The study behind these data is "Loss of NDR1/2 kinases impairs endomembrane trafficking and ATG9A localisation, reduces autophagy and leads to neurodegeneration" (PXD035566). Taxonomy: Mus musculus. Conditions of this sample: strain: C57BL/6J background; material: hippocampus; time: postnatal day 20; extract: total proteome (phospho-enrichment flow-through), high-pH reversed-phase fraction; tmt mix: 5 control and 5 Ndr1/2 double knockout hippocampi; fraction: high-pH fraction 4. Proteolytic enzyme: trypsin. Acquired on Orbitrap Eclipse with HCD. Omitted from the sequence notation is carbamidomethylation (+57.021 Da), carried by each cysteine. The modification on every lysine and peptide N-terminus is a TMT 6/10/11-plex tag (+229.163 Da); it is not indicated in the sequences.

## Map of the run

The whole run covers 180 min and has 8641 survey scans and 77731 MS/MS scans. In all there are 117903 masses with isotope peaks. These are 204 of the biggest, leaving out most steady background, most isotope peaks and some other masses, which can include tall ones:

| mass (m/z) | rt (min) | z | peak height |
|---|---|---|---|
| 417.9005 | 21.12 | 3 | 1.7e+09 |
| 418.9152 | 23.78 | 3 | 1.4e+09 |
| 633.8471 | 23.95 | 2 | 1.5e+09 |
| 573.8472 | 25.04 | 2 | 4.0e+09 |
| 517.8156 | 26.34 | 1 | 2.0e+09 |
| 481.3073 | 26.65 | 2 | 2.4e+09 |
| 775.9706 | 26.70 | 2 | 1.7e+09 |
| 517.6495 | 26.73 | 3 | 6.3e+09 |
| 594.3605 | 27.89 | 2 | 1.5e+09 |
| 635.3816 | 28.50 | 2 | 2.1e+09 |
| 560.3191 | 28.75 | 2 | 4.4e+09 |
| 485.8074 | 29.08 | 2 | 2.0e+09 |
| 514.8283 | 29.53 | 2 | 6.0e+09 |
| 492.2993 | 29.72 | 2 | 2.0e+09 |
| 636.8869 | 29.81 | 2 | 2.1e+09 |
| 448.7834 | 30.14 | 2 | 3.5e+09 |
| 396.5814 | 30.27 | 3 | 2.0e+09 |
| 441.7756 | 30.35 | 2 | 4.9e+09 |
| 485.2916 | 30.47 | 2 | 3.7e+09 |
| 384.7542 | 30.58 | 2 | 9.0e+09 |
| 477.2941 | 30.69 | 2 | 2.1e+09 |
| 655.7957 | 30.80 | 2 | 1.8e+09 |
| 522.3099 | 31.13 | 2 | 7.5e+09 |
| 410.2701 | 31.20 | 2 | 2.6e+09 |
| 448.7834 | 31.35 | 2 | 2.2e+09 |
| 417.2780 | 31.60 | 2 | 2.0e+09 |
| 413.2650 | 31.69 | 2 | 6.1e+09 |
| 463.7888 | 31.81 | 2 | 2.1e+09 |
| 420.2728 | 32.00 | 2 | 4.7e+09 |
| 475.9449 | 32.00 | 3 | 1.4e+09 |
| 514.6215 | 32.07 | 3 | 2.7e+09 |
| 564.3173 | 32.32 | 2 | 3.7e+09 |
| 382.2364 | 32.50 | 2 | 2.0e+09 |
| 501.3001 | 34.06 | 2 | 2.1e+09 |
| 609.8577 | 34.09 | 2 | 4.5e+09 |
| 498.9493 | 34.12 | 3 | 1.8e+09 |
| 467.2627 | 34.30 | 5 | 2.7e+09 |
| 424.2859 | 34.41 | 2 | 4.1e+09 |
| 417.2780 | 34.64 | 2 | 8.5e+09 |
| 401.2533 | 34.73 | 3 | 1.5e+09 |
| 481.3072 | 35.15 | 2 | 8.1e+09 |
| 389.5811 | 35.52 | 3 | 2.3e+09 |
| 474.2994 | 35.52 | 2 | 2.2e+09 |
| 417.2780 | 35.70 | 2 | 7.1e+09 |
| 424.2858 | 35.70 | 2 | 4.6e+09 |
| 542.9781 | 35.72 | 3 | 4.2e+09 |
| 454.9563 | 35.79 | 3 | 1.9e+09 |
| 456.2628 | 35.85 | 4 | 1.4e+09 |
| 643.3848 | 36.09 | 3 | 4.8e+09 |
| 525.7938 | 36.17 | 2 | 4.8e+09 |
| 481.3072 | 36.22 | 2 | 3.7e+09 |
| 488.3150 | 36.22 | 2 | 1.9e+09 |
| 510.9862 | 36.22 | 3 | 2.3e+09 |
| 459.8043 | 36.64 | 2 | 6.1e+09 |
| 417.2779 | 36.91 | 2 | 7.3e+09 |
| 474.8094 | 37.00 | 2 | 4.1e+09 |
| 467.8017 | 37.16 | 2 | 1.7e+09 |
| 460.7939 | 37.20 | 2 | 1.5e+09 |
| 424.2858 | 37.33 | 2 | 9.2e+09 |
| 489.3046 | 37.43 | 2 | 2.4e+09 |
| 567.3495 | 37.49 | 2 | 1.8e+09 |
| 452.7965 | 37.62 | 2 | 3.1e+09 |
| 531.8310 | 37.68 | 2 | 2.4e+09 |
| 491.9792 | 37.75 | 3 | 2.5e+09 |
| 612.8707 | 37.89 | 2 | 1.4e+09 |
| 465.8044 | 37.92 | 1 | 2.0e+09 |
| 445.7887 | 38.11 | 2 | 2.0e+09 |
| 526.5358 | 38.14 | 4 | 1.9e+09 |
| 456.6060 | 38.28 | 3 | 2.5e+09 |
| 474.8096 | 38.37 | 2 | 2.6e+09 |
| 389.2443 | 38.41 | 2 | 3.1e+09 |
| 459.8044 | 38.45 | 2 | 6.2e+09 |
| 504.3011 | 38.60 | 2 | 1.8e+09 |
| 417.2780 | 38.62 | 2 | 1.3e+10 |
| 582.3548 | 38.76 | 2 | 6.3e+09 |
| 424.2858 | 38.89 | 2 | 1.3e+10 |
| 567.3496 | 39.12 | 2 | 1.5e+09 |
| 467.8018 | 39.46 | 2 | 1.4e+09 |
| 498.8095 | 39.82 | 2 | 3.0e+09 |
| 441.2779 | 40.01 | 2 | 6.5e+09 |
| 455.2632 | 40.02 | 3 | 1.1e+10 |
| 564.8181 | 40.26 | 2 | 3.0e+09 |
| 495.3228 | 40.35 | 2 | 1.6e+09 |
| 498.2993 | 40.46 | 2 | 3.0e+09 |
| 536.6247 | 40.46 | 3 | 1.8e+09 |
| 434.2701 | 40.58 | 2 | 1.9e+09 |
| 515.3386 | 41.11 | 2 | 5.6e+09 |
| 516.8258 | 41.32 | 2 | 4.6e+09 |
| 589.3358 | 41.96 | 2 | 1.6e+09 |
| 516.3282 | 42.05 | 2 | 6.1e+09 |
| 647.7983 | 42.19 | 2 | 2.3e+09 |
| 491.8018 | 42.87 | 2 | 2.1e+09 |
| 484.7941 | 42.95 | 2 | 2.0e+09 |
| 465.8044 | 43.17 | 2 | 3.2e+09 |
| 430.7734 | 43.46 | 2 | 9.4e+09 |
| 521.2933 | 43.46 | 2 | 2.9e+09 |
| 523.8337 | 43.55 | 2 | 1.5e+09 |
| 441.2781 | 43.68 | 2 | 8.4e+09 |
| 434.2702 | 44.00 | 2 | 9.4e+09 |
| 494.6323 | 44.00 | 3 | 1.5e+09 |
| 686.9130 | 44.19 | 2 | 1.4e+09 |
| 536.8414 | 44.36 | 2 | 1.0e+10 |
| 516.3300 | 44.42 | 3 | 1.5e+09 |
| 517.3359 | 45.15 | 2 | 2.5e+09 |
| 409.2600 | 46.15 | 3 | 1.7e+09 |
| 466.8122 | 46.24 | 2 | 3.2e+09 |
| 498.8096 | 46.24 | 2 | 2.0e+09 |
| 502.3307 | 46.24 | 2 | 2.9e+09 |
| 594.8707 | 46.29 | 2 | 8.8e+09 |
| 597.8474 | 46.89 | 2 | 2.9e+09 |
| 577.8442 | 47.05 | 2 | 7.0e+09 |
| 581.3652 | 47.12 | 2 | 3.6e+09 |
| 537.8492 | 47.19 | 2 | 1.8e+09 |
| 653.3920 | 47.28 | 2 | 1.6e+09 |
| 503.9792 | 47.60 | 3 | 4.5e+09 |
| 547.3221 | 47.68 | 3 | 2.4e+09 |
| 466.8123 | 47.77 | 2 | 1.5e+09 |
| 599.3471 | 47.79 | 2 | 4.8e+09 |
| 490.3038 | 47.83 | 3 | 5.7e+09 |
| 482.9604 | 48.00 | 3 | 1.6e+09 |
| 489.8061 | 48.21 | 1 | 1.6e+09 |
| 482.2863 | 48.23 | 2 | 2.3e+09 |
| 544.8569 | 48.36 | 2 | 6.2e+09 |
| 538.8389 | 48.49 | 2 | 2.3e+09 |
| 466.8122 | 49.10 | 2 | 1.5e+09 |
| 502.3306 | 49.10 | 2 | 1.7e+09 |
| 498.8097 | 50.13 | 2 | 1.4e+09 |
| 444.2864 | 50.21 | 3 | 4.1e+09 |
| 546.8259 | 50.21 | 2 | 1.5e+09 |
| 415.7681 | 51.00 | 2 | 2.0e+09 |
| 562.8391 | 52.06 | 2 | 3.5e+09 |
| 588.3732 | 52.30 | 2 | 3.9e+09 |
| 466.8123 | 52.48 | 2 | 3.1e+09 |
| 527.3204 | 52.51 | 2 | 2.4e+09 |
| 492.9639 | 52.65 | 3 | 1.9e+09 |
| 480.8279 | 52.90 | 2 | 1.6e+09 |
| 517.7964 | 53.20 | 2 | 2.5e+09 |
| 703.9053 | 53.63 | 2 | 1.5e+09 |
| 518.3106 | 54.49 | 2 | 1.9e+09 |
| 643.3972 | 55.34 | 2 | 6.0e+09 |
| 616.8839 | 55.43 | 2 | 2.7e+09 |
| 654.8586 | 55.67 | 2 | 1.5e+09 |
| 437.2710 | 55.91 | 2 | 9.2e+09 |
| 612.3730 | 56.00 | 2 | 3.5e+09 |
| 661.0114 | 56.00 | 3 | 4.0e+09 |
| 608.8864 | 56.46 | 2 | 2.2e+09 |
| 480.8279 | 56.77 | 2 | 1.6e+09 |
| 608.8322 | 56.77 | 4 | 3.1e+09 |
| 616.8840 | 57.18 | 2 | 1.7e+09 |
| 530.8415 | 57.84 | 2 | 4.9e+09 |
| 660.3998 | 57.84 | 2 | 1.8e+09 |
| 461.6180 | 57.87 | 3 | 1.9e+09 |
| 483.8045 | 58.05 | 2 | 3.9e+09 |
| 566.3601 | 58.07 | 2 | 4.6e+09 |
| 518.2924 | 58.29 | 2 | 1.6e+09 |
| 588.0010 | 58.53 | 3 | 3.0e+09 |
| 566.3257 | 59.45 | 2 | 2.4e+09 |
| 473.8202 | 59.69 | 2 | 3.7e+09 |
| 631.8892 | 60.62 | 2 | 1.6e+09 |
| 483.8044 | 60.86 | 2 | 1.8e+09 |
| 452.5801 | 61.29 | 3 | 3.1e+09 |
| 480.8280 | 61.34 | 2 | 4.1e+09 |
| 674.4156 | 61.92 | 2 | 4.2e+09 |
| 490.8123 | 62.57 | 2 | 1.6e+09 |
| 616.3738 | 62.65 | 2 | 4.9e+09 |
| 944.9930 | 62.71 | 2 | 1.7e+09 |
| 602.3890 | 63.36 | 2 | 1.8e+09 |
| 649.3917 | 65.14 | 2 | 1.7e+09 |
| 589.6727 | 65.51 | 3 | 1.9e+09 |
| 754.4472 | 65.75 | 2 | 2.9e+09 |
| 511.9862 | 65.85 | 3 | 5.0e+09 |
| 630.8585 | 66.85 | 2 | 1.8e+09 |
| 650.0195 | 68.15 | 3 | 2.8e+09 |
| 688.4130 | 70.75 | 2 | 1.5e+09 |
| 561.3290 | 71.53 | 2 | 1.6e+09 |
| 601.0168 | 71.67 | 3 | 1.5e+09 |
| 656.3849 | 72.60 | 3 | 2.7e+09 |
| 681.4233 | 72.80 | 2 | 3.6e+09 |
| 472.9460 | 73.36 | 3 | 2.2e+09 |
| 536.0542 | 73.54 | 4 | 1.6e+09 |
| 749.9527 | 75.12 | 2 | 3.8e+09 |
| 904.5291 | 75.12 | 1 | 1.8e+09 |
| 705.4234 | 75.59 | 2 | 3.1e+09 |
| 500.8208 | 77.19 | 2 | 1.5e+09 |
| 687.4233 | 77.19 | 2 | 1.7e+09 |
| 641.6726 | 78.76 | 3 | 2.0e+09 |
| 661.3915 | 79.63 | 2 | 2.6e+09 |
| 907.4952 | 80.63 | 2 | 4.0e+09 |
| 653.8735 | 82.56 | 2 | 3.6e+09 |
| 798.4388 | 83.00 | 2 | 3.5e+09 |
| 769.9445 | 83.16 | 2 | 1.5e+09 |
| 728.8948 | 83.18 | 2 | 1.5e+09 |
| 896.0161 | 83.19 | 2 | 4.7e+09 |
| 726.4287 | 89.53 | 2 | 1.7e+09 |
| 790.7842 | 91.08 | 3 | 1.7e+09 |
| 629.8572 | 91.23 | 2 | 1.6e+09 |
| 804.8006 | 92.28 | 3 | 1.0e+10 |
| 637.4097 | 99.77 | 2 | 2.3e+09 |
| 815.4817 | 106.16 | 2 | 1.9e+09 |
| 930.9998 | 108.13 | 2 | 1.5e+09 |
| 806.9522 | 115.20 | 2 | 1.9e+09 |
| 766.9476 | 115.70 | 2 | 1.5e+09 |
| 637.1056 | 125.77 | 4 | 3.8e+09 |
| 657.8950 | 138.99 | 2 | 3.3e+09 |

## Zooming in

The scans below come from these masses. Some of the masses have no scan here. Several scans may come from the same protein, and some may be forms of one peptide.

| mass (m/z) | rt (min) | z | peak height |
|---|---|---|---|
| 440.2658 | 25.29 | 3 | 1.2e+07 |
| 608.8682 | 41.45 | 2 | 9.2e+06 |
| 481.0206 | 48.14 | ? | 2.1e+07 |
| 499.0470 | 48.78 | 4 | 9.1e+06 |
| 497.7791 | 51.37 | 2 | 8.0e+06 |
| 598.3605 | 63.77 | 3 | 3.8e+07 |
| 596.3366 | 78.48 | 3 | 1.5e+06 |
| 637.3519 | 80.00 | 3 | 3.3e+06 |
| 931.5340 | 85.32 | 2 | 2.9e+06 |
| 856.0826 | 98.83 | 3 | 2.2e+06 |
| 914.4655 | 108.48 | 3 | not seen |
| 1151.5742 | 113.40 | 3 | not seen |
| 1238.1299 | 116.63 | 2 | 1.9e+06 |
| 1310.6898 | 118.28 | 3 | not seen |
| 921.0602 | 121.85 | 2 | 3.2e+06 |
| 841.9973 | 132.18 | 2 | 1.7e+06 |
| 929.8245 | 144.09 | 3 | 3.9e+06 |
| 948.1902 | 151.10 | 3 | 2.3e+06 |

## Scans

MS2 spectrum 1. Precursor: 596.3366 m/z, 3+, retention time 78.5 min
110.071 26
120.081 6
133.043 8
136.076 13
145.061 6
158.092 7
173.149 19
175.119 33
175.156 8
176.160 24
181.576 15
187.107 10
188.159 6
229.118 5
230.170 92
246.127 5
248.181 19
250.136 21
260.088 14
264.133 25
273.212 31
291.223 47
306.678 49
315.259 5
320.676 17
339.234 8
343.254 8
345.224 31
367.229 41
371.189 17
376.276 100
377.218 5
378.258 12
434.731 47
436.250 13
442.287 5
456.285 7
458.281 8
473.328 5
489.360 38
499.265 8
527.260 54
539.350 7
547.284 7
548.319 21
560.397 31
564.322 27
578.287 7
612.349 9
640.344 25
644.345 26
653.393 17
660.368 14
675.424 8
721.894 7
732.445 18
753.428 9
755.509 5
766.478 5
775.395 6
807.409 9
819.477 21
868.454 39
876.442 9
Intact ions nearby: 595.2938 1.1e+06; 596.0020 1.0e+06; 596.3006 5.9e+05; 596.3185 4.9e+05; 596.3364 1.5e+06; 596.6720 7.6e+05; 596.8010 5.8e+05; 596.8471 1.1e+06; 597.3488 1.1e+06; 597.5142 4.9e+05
ID: RIGNLQTDLSDGLR
Match confidence: fairly high
From: Filamin-B (Flnb, Q80X90)
Peak assignments: y1-NH3 158.092; y1 175.119; cleaved tag 230.170; y3 345.224; b6 2+ 456.285; b3-NH3 539.350; y5 547.284; b8 2+ 564.322; b9-NH3 2+ 612.349; b4-NH3 653.393; y6 660.368; b11 2+ 721.894; b5-NH3 766.478; y7 775.395; y8 876.442

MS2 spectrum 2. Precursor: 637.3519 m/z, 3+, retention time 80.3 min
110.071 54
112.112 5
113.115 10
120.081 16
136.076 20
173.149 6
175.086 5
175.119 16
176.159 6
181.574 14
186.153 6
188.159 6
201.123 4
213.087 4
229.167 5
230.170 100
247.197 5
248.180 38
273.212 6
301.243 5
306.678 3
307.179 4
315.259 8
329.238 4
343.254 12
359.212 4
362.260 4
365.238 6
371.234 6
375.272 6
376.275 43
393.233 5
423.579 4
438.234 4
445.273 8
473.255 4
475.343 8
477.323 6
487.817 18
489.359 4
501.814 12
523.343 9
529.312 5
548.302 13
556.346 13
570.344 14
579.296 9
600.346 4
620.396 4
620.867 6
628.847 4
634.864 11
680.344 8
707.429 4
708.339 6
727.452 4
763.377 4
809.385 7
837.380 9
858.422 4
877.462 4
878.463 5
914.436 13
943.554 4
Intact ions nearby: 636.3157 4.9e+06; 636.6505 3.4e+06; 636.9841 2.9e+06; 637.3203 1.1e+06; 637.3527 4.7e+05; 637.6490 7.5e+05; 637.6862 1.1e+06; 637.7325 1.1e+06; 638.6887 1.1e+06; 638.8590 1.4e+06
ID: YADEEIPRSPFK
Match confidence: high
From: Filamin-B (Flnb, Q80X90)
Peak assignments: imm. F 120.081; imm. Y 136.076; cleaved tag 230.170; a1 365.238; y1 376.275; b1 393.233; y2 523.343; b3 579.296; y3 620.396; a4 680.344; y4 707.429; b4 708.339; a5 809.385; b5 837.380; y6-NH3 943.554

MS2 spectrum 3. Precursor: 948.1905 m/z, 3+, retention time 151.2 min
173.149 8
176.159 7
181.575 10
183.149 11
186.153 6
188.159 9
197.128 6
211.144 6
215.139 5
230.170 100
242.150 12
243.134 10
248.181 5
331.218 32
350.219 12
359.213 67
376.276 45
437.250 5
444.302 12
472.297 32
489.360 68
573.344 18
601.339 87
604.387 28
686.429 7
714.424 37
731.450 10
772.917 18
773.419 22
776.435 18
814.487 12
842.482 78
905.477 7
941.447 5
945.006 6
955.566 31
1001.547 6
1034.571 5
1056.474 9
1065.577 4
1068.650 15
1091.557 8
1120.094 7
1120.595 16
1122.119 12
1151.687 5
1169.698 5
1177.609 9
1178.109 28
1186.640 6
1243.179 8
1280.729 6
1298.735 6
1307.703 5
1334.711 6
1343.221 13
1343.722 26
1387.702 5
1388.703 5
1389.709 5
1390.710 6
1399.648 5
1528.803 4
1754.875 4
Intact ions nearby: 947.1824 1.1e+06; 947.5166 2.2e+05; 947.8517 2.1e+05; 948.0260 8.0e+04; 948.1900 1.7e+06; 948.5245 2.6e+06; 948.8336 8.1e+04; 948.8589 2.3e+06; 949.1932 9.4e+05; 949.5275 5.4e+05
ID: ELELQILTEPIRSWEGDDIK
Match confidence: high
From: Rho guanine nucleotide exchange factor 7 (Arhgef7, Q9ES28)
Peak assignments: int. PI-CO 183.149; int. LT-H2O 197.128; int. PI 211.144; int. LT 215.139; cleaved tag 230.170; int. LQ 242.150; int. LE 243.134; a1 331.218; b1 359.213; y1 376.276; a2 444.302; b2 472.297; y2 489.360; a3 573.344; b3 601.339; y3 604.387; a4 686.429; b4 714.424; y11 2+ 772.917; y11 2+ 13C 773.419; y5 776.435; a5 814.487; b5 842.482; y6 905.477; b6 955.566; b7 1068.650; y7 1091.557; b17 2+ 1120.094; b17 2+ 13C 1120.595; b8-H2O 1151.687; b8 1169.698; b18 2+ 1177.609; b9-H2O 1280.729; b9 1298.735

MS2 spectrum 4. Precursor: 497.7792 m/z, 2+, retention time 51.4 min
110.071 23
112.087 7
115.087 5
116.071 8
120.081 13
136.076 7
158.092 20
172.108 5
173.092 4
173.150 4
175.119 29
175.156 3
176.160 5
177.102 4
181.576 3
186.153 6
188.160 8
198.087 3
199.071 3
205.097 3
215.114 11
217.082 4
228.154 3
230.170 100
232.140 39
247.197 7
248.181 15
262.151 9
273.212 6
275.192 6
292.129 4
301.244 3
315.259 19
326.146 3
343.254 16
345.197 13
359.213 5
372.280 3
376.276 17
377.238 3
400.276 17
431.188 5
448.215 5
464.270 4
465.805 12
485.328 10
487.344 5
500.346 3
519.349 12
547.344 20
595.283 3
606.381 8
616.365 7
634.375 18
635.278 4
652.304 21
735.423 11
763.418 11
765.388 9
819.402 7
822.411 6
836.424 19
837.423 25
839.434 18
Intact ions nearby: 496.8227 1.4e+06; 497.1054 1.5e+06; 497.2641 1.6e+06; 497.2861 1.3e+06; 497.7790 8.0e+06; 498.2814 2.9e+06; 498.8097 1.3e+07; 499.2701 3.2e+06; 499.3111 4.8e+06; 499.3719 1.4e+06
ID: IGFSEGR
Match confidence: high
From: F-box/SPRY domain-containing protein 1 (Fbxo45, Q8K3B1)
Peak assignments: imm. R-NH3 112.087; imm. F 120.081; y1-NH3 158.092; y1 175.119; y2-NH3 215.114; cleaved tag 230.170; y2 232.140; int. GFS 292.129; a1 315.259; b1 343.254; a2 372.280; b2 400.276; y4-NH3 431.188; y4 448.215; a3 519.349; b3 547.344; y5 595.283; a4 606.381; b4-H2O 616.365; b4 634.375; y6-NH3 635.278; y6 652.304; a5 735.423; b5 763.418

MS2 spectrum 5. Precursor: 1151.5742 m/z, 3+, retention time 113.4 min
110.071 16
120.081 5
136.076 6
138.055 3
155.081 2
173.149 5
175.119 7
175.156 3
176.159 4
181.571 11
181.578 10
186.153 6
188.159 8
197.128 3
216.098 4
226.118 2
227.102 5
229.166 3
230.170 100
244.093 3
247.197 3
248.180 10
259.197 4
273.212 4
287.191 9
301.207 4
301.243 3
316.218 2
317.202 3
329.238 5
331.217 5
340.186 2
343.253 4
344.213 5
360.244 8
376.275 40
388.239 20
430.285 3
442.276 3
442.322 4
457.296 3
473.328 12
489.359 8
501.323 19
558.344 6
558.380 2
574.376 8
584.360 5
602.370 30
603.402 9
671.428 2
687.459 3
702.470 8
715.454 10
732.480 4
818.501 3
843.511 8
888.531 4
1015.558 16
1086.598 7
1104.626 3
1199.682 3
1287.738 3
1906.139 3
ID: no reliable match

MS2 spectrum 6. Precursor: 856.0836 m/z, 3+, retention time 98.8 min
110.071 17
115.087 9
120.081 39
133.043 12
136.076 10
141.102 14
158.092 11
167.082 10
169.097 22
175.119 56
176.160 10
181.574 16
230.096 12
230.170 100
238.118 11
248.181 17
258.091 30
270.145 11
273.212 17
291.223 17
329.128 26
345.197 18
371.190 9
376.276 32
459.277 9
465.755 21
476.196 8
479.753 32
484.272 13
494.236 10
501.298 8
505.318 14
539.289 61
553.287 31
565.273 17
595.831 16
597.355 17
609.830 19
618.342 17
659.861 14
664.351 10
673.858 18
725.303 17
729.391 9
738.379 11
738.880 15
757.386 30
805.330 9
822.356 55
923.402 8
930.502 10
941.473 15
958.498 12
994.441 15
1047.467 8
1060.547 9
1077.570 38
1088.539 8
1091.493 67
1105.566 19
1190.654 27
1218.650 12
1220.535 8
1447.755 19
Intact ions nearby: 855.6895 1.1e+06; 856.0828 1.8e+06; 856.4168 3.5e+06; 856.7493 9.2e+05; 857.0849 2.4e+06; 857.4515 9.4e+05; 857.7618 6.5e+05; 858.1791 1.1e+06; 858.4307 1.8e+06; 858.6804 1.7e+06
ID: DRLCPSFLQEPATPCAFGDR
Match confidence: high
From: tRNA-dihydrouridine(47) synthase [NAD(P)(+)] (Dus3l, A0A0R4IZY9)
Peak assignments: imm. F 120.081; imm. C(cam) 133.043; int. PA-CO 141.102; y1-NH3 158.092; int. PA 169.097; y1 175.119; int. CP-CO 230.096; cleaved tag 230.170; int. CP 258.091; int. PAT 270.145; int. PCA 329.128; b1 345.197; int. LQE 371.190; int. PCAF 476.196; b6 2+ 479.753; b2-NH3 484.272; y4 494.236; b2 501.298; b7 2+ 553.287; y5 565.273; b3-NH3 597.355; b8 2+ 609.830; b9 2+ 673.858; y6 725.303; b10 2+ 738.379; b10 2+ 13C 738.880; b4-NH3 757.386; y7-NH3 805.330; y7 822.356; y8 923.402; a6 930.502; b6-NH3 941.473; b6 958.498; y9 994.441; a7 1077.570; b7-NH3 1088.539; y10 1091.493; b7 1105.566; a8 1190.654; b8 1218.650; y11 1220.535

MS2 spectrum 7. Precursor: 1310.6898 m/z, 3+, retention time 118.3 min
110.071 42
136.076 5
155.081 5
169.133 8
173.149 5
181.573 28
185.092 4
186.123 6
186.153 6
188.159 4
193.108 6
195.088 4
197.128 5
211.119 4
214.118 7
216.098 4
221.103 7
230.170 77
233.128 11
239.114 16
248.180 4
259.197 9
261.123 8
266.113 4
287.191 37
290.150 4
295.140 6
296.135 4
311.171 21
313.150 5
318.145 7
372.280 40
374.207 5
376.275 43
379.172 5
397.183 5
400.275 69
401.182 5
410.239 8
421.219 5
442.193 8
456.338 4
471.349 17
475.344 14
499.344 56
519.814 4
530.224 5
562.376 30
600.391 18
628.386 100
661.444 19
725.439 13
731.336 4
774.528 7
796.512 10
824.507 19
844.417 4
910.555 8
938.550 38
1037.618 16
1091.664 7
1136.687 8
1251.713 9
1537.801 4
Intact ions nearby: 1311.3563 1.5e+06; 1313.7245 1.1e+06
ID: GLVEPVNVVDNGDGTHTVTYTPSQEGPYIVSVK
Match confidence: high
From: Filamin-B (Flnb, Q80X90)
Peak assignments: imm. H 110.071; imm. Y 136.076; int. GP 155.081; int. PV-CO 169.133; int. PS 185.092; int. VN-CO 186.123; int. PV 197.128; int. TH-CO 211.119; int. VN 214.118; int. SQ 216.098; int. TH-H2O 221.103; cleaved tag 230.170; int. PY-CO 233.128; int. TH 239.114; a1 259.197; int. PY 261.123; b1 287.191; int. PSQ-H2O 295.140; int. GTH 296.135; int. PVN 311.171; int. PSQ 313.150; int. GPY 318.145; a2 372.280; int. PYI 374.207; y1 376.275; int. GTHT 397.183; b2 400.275; int. PVNV 410.239; int. PSQE 442.193; a3 471.349; y2 475.344; b3 499.344; y3 562.376; a4 600.391; b4 628.386; y4 661.444; b5 725.439; y5 774.528; a6 796.512; b6 824.507; a7 910.555; b7 938.550; b8 1037.618; y8 1091.664; b9 1136.687; b10 1251.713; b13 1537.801

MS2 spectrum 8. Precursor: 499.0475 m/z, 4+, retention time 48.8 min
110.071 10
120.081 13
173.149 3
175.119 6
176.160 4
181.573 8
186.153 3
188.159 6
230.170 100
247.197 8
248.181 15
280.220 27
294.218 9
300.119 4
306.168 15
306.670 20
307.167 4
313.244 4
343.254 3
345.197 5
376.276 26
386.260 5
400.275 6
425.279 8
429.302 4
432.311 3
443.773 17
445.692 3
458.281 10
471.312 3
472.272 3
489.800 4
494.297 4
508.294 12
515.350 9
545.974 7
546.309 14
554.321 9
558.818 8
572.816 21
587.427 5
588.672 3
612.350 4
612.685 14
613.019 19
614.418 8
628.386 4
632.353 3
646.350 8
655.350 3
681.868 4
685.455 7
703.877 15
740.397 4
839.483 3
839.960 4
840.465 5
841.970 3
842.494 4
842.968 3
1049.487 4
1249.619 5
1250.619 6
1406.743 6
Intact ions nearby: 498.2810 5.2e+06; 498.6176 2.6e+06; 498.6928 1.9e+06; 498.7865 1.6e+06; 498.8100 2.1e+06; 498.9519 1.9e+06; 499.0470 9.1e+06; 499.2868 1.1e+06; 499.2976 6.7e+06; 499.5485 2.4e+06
ID: KPSDEEFAVRK
Match confidence: high
From: Rho guanine nucleotide exchange factor 7 (Arhgef7, Q9ES28)
Peak assignments: imm. F 120.081; cleaved tag 230.170; b1 2+ 294.218; int. PSD 300.119; y1 376.276; b3 2+ 386.260; y5 2+ 425.279; b4 2+ 443.773; y6 2+ 489.800; b5 2+ 508.294; y2-NH3 515.350; y7 2+ 554.321; b6 2+ 572.816; b1 587.427; y3-NH3 614.418; b7 2+ 646.350; y9 2+ 655.350; b8 2+ 681.868; y4-NH3 685.455; y10 2+ 703.877; y10 1406.743

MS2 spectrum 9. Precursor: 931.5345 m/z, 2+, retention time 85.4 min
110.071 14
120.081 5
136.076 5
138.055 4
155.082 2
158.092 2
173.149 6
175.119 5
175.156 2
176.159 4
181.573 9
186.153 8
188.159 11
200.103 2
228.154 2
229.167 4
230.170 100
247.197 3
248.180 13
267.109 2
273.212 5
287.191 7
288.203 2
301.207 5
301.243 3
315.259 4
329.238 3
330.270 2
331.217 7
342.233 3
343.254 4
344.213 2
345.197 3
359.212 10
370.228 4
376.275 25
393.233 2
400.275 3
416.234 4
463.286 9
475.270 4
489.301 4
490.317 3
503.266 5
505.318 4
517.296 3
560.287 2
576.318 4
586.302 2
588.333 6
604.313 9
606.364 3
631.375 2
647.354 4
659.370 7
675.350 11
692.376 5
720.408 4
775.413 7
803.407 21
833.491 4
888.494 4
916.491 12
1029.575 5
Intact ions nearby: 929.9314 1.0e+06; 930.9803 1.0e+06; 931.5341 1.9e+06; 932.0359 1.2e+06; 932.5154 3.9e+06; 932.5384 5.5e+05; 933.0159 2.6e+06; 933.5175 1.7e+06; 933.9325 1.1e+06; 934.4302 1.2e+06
ID: EGSTAQLIINTEK
Match confidence: high
From: AP-3 complex subunit beta-1 (Ap3b1, Q9Z1T1)
Peak assignments: cleaved tag 230.170; a1 331.217; b1 359.212; y1 376.275; b2 416.234; a3 475.270; b3 503.266; y2 505.318; a4 576.318; b4-H2O 586.302; b4 604.313; y3 606.364; a5 647.354; b5 675.350; y4 720.408; a6 775.413; b6 803.407; y5 833.491; a7 888.494; b7 916.491; b8 1029.575

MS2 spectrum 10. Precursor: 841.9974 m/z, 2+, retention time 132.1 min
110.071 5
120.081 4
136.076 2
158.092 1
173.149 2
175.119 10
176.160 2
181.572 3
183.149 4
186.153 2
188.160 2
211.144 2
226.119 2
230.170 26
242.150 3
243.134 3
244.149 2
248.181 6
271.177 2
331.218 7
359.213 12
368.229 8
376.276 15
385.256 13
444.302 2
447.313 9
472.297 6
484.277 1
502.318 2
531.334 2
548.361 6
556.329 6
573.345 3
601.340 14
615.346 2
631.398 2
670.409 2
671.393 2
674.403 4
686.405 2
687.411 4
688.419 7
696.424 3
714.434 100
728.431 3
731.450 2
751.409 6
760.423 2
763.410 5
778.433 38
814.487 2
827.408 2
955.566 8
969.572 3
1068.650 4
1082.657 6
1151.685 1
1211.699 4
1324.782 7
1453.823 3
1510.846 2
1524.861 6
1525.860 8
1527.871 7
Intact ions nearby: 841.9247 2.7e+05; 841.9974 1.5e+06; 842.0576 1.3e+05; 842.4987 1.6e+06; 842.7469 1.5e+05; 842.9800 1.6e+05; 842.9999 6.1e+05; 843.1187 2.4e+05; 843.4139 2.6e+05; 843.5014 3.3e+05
Compared with scan 3, the neutral mass is about 1159.57 Da lighter. The peaks in common include that scan's b1, b2, b3, b6 and b7.
ID: ELELQILTEPIR
Match confidence: high
From: Rho guanine nucleotide exchange factor 7 (Arhgef7, Q9ES28)
Peak assignments: y1-NH3 158.092; y1 175.119; int. PI-CO 183.149; int. PI 211.144; cleaved tag 230.170; int. LQ 242.150; int. LE 243.134; y2-NH3 271.177; a1 331.218; b1 359.213; y3-NH3 368.229; y3 385.256; a2 444.302; b2 472.297; int. LELQ 484.277; a3 573.345; b3 601.340; y5 615.346; y6 728.431; b6 955.566; y8 969.572; b7 1068.650; y9 1082.657; b8-H2O 1151.685; y10 1211.699; y11 1324.782

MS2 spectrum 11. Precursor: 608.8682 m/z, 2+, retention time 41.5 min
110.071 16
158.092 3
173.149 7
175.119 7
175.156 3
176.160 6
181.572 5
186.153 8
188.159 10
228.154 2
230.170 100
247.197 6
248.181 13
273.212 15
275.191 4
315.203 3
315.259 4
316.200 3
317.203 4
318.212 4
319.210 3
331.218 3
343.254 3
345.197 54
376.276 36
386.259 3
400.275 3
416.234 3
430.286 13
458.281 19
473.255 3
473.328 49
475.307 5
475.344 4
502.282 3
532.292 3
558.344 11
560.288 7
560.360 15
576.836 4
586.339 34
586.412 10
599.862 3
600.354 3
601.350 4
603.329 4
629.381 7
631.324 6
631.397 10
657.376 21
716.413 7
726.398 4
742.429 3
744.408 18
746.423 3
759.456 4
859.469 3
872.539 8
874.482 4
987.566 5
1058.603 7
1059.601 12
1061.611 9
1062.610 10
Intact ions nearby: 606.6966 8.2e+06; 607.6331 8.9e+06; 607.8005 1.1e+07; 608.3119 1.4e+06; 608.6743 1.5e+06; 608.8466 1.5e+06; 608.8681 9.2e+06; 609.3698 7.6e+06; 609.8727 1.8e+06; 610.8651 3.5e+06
ID: DLQASPK
Match confidence: fairly high
Peak assignments: cleaved tag 230.170; y4 2+ 316.200; a1 317.203; b1 345.197; y1 376.276; a2 430.286; b2 458.281; y2 473.328; a3 558.344; y3 560.360; b3 586.339; parent-H2O 2+ 599.862; parent-NH3 2+ 600.354; a4 629.381; y4 631.397; b4 657.376; a5 716.413; b5-H2O 726.398; y5-NH3 742.429; b5 744.408; y5 759.456; y6 872.539

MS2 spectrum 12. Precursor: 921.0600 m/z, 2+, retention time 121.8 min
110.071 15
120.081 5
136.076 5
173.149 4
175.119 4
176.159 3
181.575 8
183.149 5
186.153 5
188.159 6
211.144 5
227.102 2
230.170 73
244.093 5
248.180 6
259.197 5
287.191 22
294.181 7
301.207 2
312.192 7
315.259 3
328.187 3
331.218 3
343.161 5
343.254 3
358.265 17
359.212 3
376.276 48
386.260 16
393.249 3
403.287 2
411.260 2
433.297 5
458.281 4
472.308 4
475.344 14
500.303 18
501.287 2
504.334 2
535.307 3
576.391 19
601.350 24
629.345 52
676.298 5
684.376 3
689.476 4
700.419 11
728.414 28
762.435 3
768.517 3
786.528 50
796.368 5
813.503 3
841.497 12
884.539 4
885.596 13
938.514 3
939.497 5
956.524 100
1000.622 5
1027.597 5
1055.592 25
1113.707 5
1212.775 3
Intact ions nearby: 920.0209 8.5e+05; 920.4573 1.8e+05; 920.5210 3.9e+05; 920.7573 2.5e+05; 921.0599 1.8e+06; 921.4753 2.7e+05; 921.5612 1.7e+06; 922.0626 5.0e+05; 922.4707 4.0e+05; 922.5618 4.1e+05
ID: GVNEVLDVPLTVK
Match confidence: high
From: tRNA-dihydrouridine(47) synthase [NAD(P)(+)] (Dus3l, A0A0R4IZY9)
Peak assignments: int. PL-CO 183.149; int. PL 211.144; cleaved tag 230.170; int. NE 244.093; a1 259.197; b1 287.191; int. PLT-H2O 294.181; int. PLT 312.192; int. VLD 328.187; int. VNE 343.161; a2 358.265; y1 376.276; b2 386.260; int. VPLT 411.260; a3 472.308; y2 475.344; b3 500.303; y3 576.391; a4 601.350; b4 629.345; y4 689.476; a5 700.419; b5 728.414; y5-H2O 768.517; y5 786.528; a6 813.503; b6 841.497; y6 885.596; b7-H2O 938.514; b7-NH3 939.497; b7 956.524; y7 1000.622; a8 1027.597; b8 1055.592; y8 1113.707; y9 1212.775

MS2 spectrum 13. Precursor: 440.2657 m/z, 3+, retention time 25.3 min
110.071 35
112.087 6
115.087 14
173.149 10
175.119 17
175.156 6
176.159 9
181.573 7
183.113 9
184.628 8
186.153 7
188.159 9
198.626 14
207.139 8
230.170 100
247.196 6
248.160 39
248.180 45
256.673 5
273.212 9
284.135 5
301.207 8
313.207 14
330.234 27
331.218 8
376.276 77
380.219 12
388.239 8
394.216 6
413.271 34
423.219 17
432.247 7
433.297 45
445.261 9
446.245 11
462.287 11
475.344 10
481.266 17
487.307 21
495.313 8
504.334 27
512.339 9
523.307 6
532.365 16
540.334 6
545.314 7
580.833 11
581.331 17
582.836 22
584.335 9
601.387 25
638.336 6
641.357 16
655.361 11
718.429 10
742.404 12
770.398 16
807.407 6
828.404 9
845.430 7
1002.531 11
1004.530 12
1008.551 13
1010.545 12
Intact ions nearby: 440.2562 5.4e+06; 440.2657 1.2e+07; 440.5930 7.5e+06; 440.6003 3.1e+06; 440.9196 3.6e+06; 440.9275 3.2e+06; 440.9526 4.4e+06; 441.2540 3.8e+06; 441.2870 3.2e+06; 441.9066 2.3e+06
ID: ASGRGEVGK
Match confidence: high
From: General transcription factor IIF subunit 2 (Gtf2f2, Q8R0A0)
Peak assignments: imm. R-NH3 112.087; cleaved tag 230.170; a1 273.212; b1 301.207; y1 376.276; b2 388.239; b6 2+ 394.216; y2 433.297; b3 445.261; y3 532.365; b4-NH3 584.335; b5-NH3 641.357; y5 718.429; b6-NH3 770.398

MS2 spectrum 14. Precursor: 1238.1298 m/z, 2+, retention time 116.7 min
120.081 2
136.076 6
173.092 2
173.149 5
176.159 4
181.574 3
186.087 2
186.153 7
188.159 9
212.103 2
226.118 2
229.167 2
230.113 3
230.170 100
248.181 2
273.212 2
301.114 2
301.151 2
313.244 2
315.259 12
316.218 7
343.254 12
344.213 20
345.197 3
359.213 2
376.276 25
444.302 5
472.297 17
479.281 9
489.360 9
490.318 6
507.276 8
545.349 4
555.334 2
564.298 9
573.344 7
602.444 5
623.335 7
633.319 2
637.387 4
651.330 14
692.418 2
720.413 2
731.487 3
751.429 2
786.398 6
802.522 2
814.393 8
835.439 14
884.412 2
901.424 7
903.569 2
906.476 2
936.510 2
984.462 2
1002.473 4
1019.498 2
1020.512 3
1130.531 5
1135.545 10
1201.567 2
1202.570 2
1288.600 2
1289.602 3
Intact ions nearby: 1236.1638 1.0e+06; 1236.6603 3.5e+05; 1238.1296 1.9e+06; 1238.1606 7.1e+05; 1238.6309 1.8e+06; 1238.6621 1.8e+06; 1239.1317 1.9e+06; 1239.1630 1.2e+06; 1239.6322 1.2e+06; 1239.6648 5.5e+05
ID: LETFDANDLYQGQNFNK
Match confidence: high
From: Rho guanine nucleotide exchange factor 7 (Arhgef7, Q9ES28)
Peak assignments: imm. F 120.081; imm. Y 136.076; cleaved tag 230.170; int. DAN 301.114; a1 315.259; b1 343.254; y1 376.276; a2 444.302; b2 472.297; y2 490.318; a3 545.349; b3-H2O 555.334; b3 573.344; y3 637.387; a4 692.418; b4 720.413; y4 751.429; b5 835.439; b6 906.476; y6 936.510; b7 1020.512; b8 1135.545

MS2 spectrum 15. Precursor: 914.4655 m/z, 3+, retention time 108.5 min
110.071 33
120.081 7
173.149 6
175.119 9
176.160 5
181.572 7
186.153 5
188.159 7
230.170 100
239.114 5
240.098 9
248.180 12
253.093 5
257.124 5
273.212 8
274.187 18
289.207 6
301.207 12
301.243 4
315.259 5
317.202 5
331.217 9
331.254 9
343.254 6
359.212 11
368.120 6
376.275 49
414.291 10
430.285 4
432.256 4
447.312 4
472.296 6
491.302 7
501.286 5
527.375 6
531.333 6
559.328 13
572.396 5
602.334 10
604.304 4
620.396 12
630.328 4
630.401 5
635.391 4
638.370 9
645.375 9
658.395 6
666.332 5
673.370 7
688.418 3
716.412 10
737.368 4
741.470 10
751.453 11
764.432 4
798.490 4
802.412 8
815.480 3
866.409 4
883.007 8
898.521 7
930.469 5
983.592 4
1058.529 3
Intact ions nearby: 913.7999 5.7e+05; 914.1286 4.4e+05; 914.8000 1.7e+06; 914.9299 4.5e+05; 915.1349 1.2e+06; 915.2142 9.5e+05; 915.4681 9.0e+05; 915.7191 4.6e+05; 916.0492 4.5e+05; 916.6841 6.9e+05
ID: none found

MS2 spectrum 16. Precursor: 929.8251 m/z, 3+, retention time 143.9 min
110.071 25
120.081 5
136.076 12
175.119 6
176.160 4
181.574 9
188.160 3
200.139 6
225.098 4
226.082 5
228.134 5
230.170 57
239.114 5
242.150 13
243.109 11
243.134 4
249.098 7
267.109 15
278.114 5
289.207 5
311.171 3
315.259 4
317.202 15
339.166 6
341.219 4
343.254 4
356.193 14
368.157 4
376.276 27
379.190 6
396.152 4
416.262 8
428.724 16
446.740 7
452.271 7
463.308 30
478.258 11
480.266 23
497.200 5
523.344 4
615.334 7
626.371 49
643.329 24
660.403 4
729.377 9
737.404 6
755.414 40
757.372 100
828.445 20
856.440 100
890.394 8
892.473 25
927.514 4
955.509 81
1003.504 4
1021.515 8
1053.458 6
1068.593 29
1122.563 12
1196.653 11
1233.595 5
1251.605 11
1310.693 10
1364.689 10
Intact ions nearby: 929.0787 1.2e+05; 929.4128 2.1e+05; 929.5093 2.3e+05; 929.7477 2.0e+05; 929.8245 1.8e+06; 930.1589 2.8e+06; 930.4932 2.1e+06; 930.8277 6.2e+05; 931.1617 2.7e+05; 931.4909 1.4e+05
ID: SYYNVVLQNILETEHEYSK
Match confidence: high
From: Rho guanine nucleotide exchange factor 7 (Arhgef7, Q9ES28)
Peak assignments: imm. H 110.071; imm. Y 136.076; int. NI-CO 200.139; int. NI 228.134; cleaved tag 230.170; int. EH-CO 239.114; int. LQ 242.150; int. QN 243.109; int. LE 243.134; int. EH-H2O 249.098; int. EH 267.109; int. YN 278.114; a1 289.207; b1 317.202; int. VLQ 341.219; int. LQN 356.193; int. TEH 368.157; y1 376.276; int. EHE 396.152; y5 2+ 446.740; a2 452.271; y2 463.308; b2 480.266; int. ETEH 497.200; a3 615.334; y3 626.371; b3 643.329; a4 729.377; y4-H2O 737.404; y4 755.414; b4 757.372; a5 828.445; b5 856.440; y5 892.473; a6 927.514; b6 955.509; y6-H2O 1003.504; y6 1021.515; b7 1068.593; y7 1122.563; b8 1196.653; y8-H2O 1233.595; y8 1251.605; b9 1310.693; y9 1364.689

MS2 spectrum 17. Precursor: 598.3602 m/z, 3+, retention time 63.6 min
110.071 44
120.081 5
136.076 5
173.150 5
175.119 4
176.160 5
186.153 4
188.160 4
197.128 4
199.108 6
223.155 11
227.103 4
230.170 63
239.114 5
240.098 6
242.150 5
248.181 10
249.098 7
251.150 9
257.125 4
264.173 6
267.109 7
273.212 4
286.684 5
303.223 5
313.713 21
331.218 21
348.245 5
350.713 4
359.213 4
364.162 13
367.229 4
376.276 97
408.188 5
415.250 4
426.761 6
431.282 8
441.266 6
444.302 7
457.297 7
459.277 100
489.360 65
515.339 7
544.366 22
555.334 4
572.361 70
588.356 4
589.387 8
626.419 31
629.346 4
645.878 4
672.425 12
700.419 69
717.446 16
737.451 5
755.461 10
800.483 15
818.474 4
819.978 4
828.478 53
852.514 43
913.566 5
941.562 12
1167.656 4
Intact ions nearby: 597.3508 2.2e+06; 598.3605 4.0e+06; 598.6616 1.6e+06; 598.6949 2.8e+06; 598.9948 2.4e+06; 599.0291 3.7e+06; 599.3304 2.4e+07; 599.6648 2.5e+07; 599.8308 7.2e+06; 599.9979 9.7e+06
ID: TQIQQLPEHIK
Match confidence: high
From: Small ribosomal subunit protein uS10m (Mrps10, Q80ZK0)
Peak assignments: imm. H 110.071; int. PE-CO 199.108; int. HI-CO 223.155; int. PE 227.103; cleaved tag 230.170; int. EH-CO 239.114; int. QI 242.150; int. EH-H2O 249.098; int. HI 251.150; int. QQ 257.125; int. EH 267.109; a1 303.223; y3 2+ 313.713; b1 331.218; int. PEH 364.162; y1 376.276; y5 2+ 426.761; a2 431.282; b2-H2O 441.266; b2 459.277; y2 489.360; a3 544.366; b3-NH3 555.334; b3 572.361; y3 626.419; a4 672.425; b4 700.419; y4-H2O 737.451; y4 755.461; a5 800.483; b5 828.478; y5 852.514; a6 913.566; b6 941.562; b8 1167.656

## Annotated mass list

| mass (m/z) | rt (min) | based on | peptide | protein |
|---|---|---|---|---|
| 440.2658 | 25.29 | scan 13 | ASGRGEVGK | Gtf2f2 |
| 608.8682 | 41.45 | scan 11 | DLQASPK | - |
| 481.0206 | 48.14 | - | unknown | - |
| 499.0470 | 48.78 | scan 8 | KPSDEEFAVRK | Arhgef7 |
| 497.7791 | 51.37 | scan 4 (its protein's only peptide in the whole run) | IGFSEGR | Fbxo45 (rests on one peptide) |
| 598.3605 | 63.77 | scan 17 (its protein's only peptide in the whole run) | TQIQQLPEHIK | Mrps10 (rests on one peptide) |
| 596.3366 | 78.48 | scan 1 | RIGNLQTDLSDGLR | Flnb |
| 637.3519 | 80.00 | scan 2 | YADEEIPRSPFK | Flnb |
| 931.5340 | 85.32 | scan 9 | EGSTAQLIINTEK | Ap3b1 |
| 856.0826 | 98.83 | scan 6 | DRLCPSFLQEPATPCAFGDR | Dus3l |
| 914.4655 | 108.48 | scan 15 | unknown | - |
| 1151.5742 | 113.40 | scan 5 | unknown | - |
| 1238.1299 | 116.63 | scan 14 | LETFDANDLYQGQNFNK | Arhgef7 |
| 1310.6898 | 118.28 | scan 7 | GLVEPVNVVDNGDGTHTVTYTPSQEGPYIVSVK | Flnb |
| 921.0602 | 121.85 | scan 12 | GVNEVLDVPLTVK | Dus3l |
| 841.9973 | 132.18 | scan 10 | ELELQILTEPIR | Arhgef7 |
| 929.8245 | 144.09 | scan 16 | SYYNVVLQNILETEHEYSK | Arhgef7 |
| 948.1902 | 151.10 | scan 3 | ELELQILTEPIRSWEGDDIK | Arhgef7 |

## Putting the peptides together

- Scans 1, 2 and 7: 3 peptides of Filamin-B (Flnb, Q80X90). These scans cover residues 36-49 and 1464-1508 of its 2602 residues.
- Scans 3, 8, 10, 14 and 16: 5 peptides of Rho guanine nucleotide exchange factor 7 (Arhgef7, Q9ES28). These scans cover residues 83-99, 249-267, 435-454 and 671-681 of its 862 residues.
- Scans 6 and 12: 2 peptides of tRNA-dihydrouridine(47) synthase [NAD(P)(+)] (Dus3l, A0A0R4IZY9). These scans cover residues 110-129 and 410-422 of its 637 residues.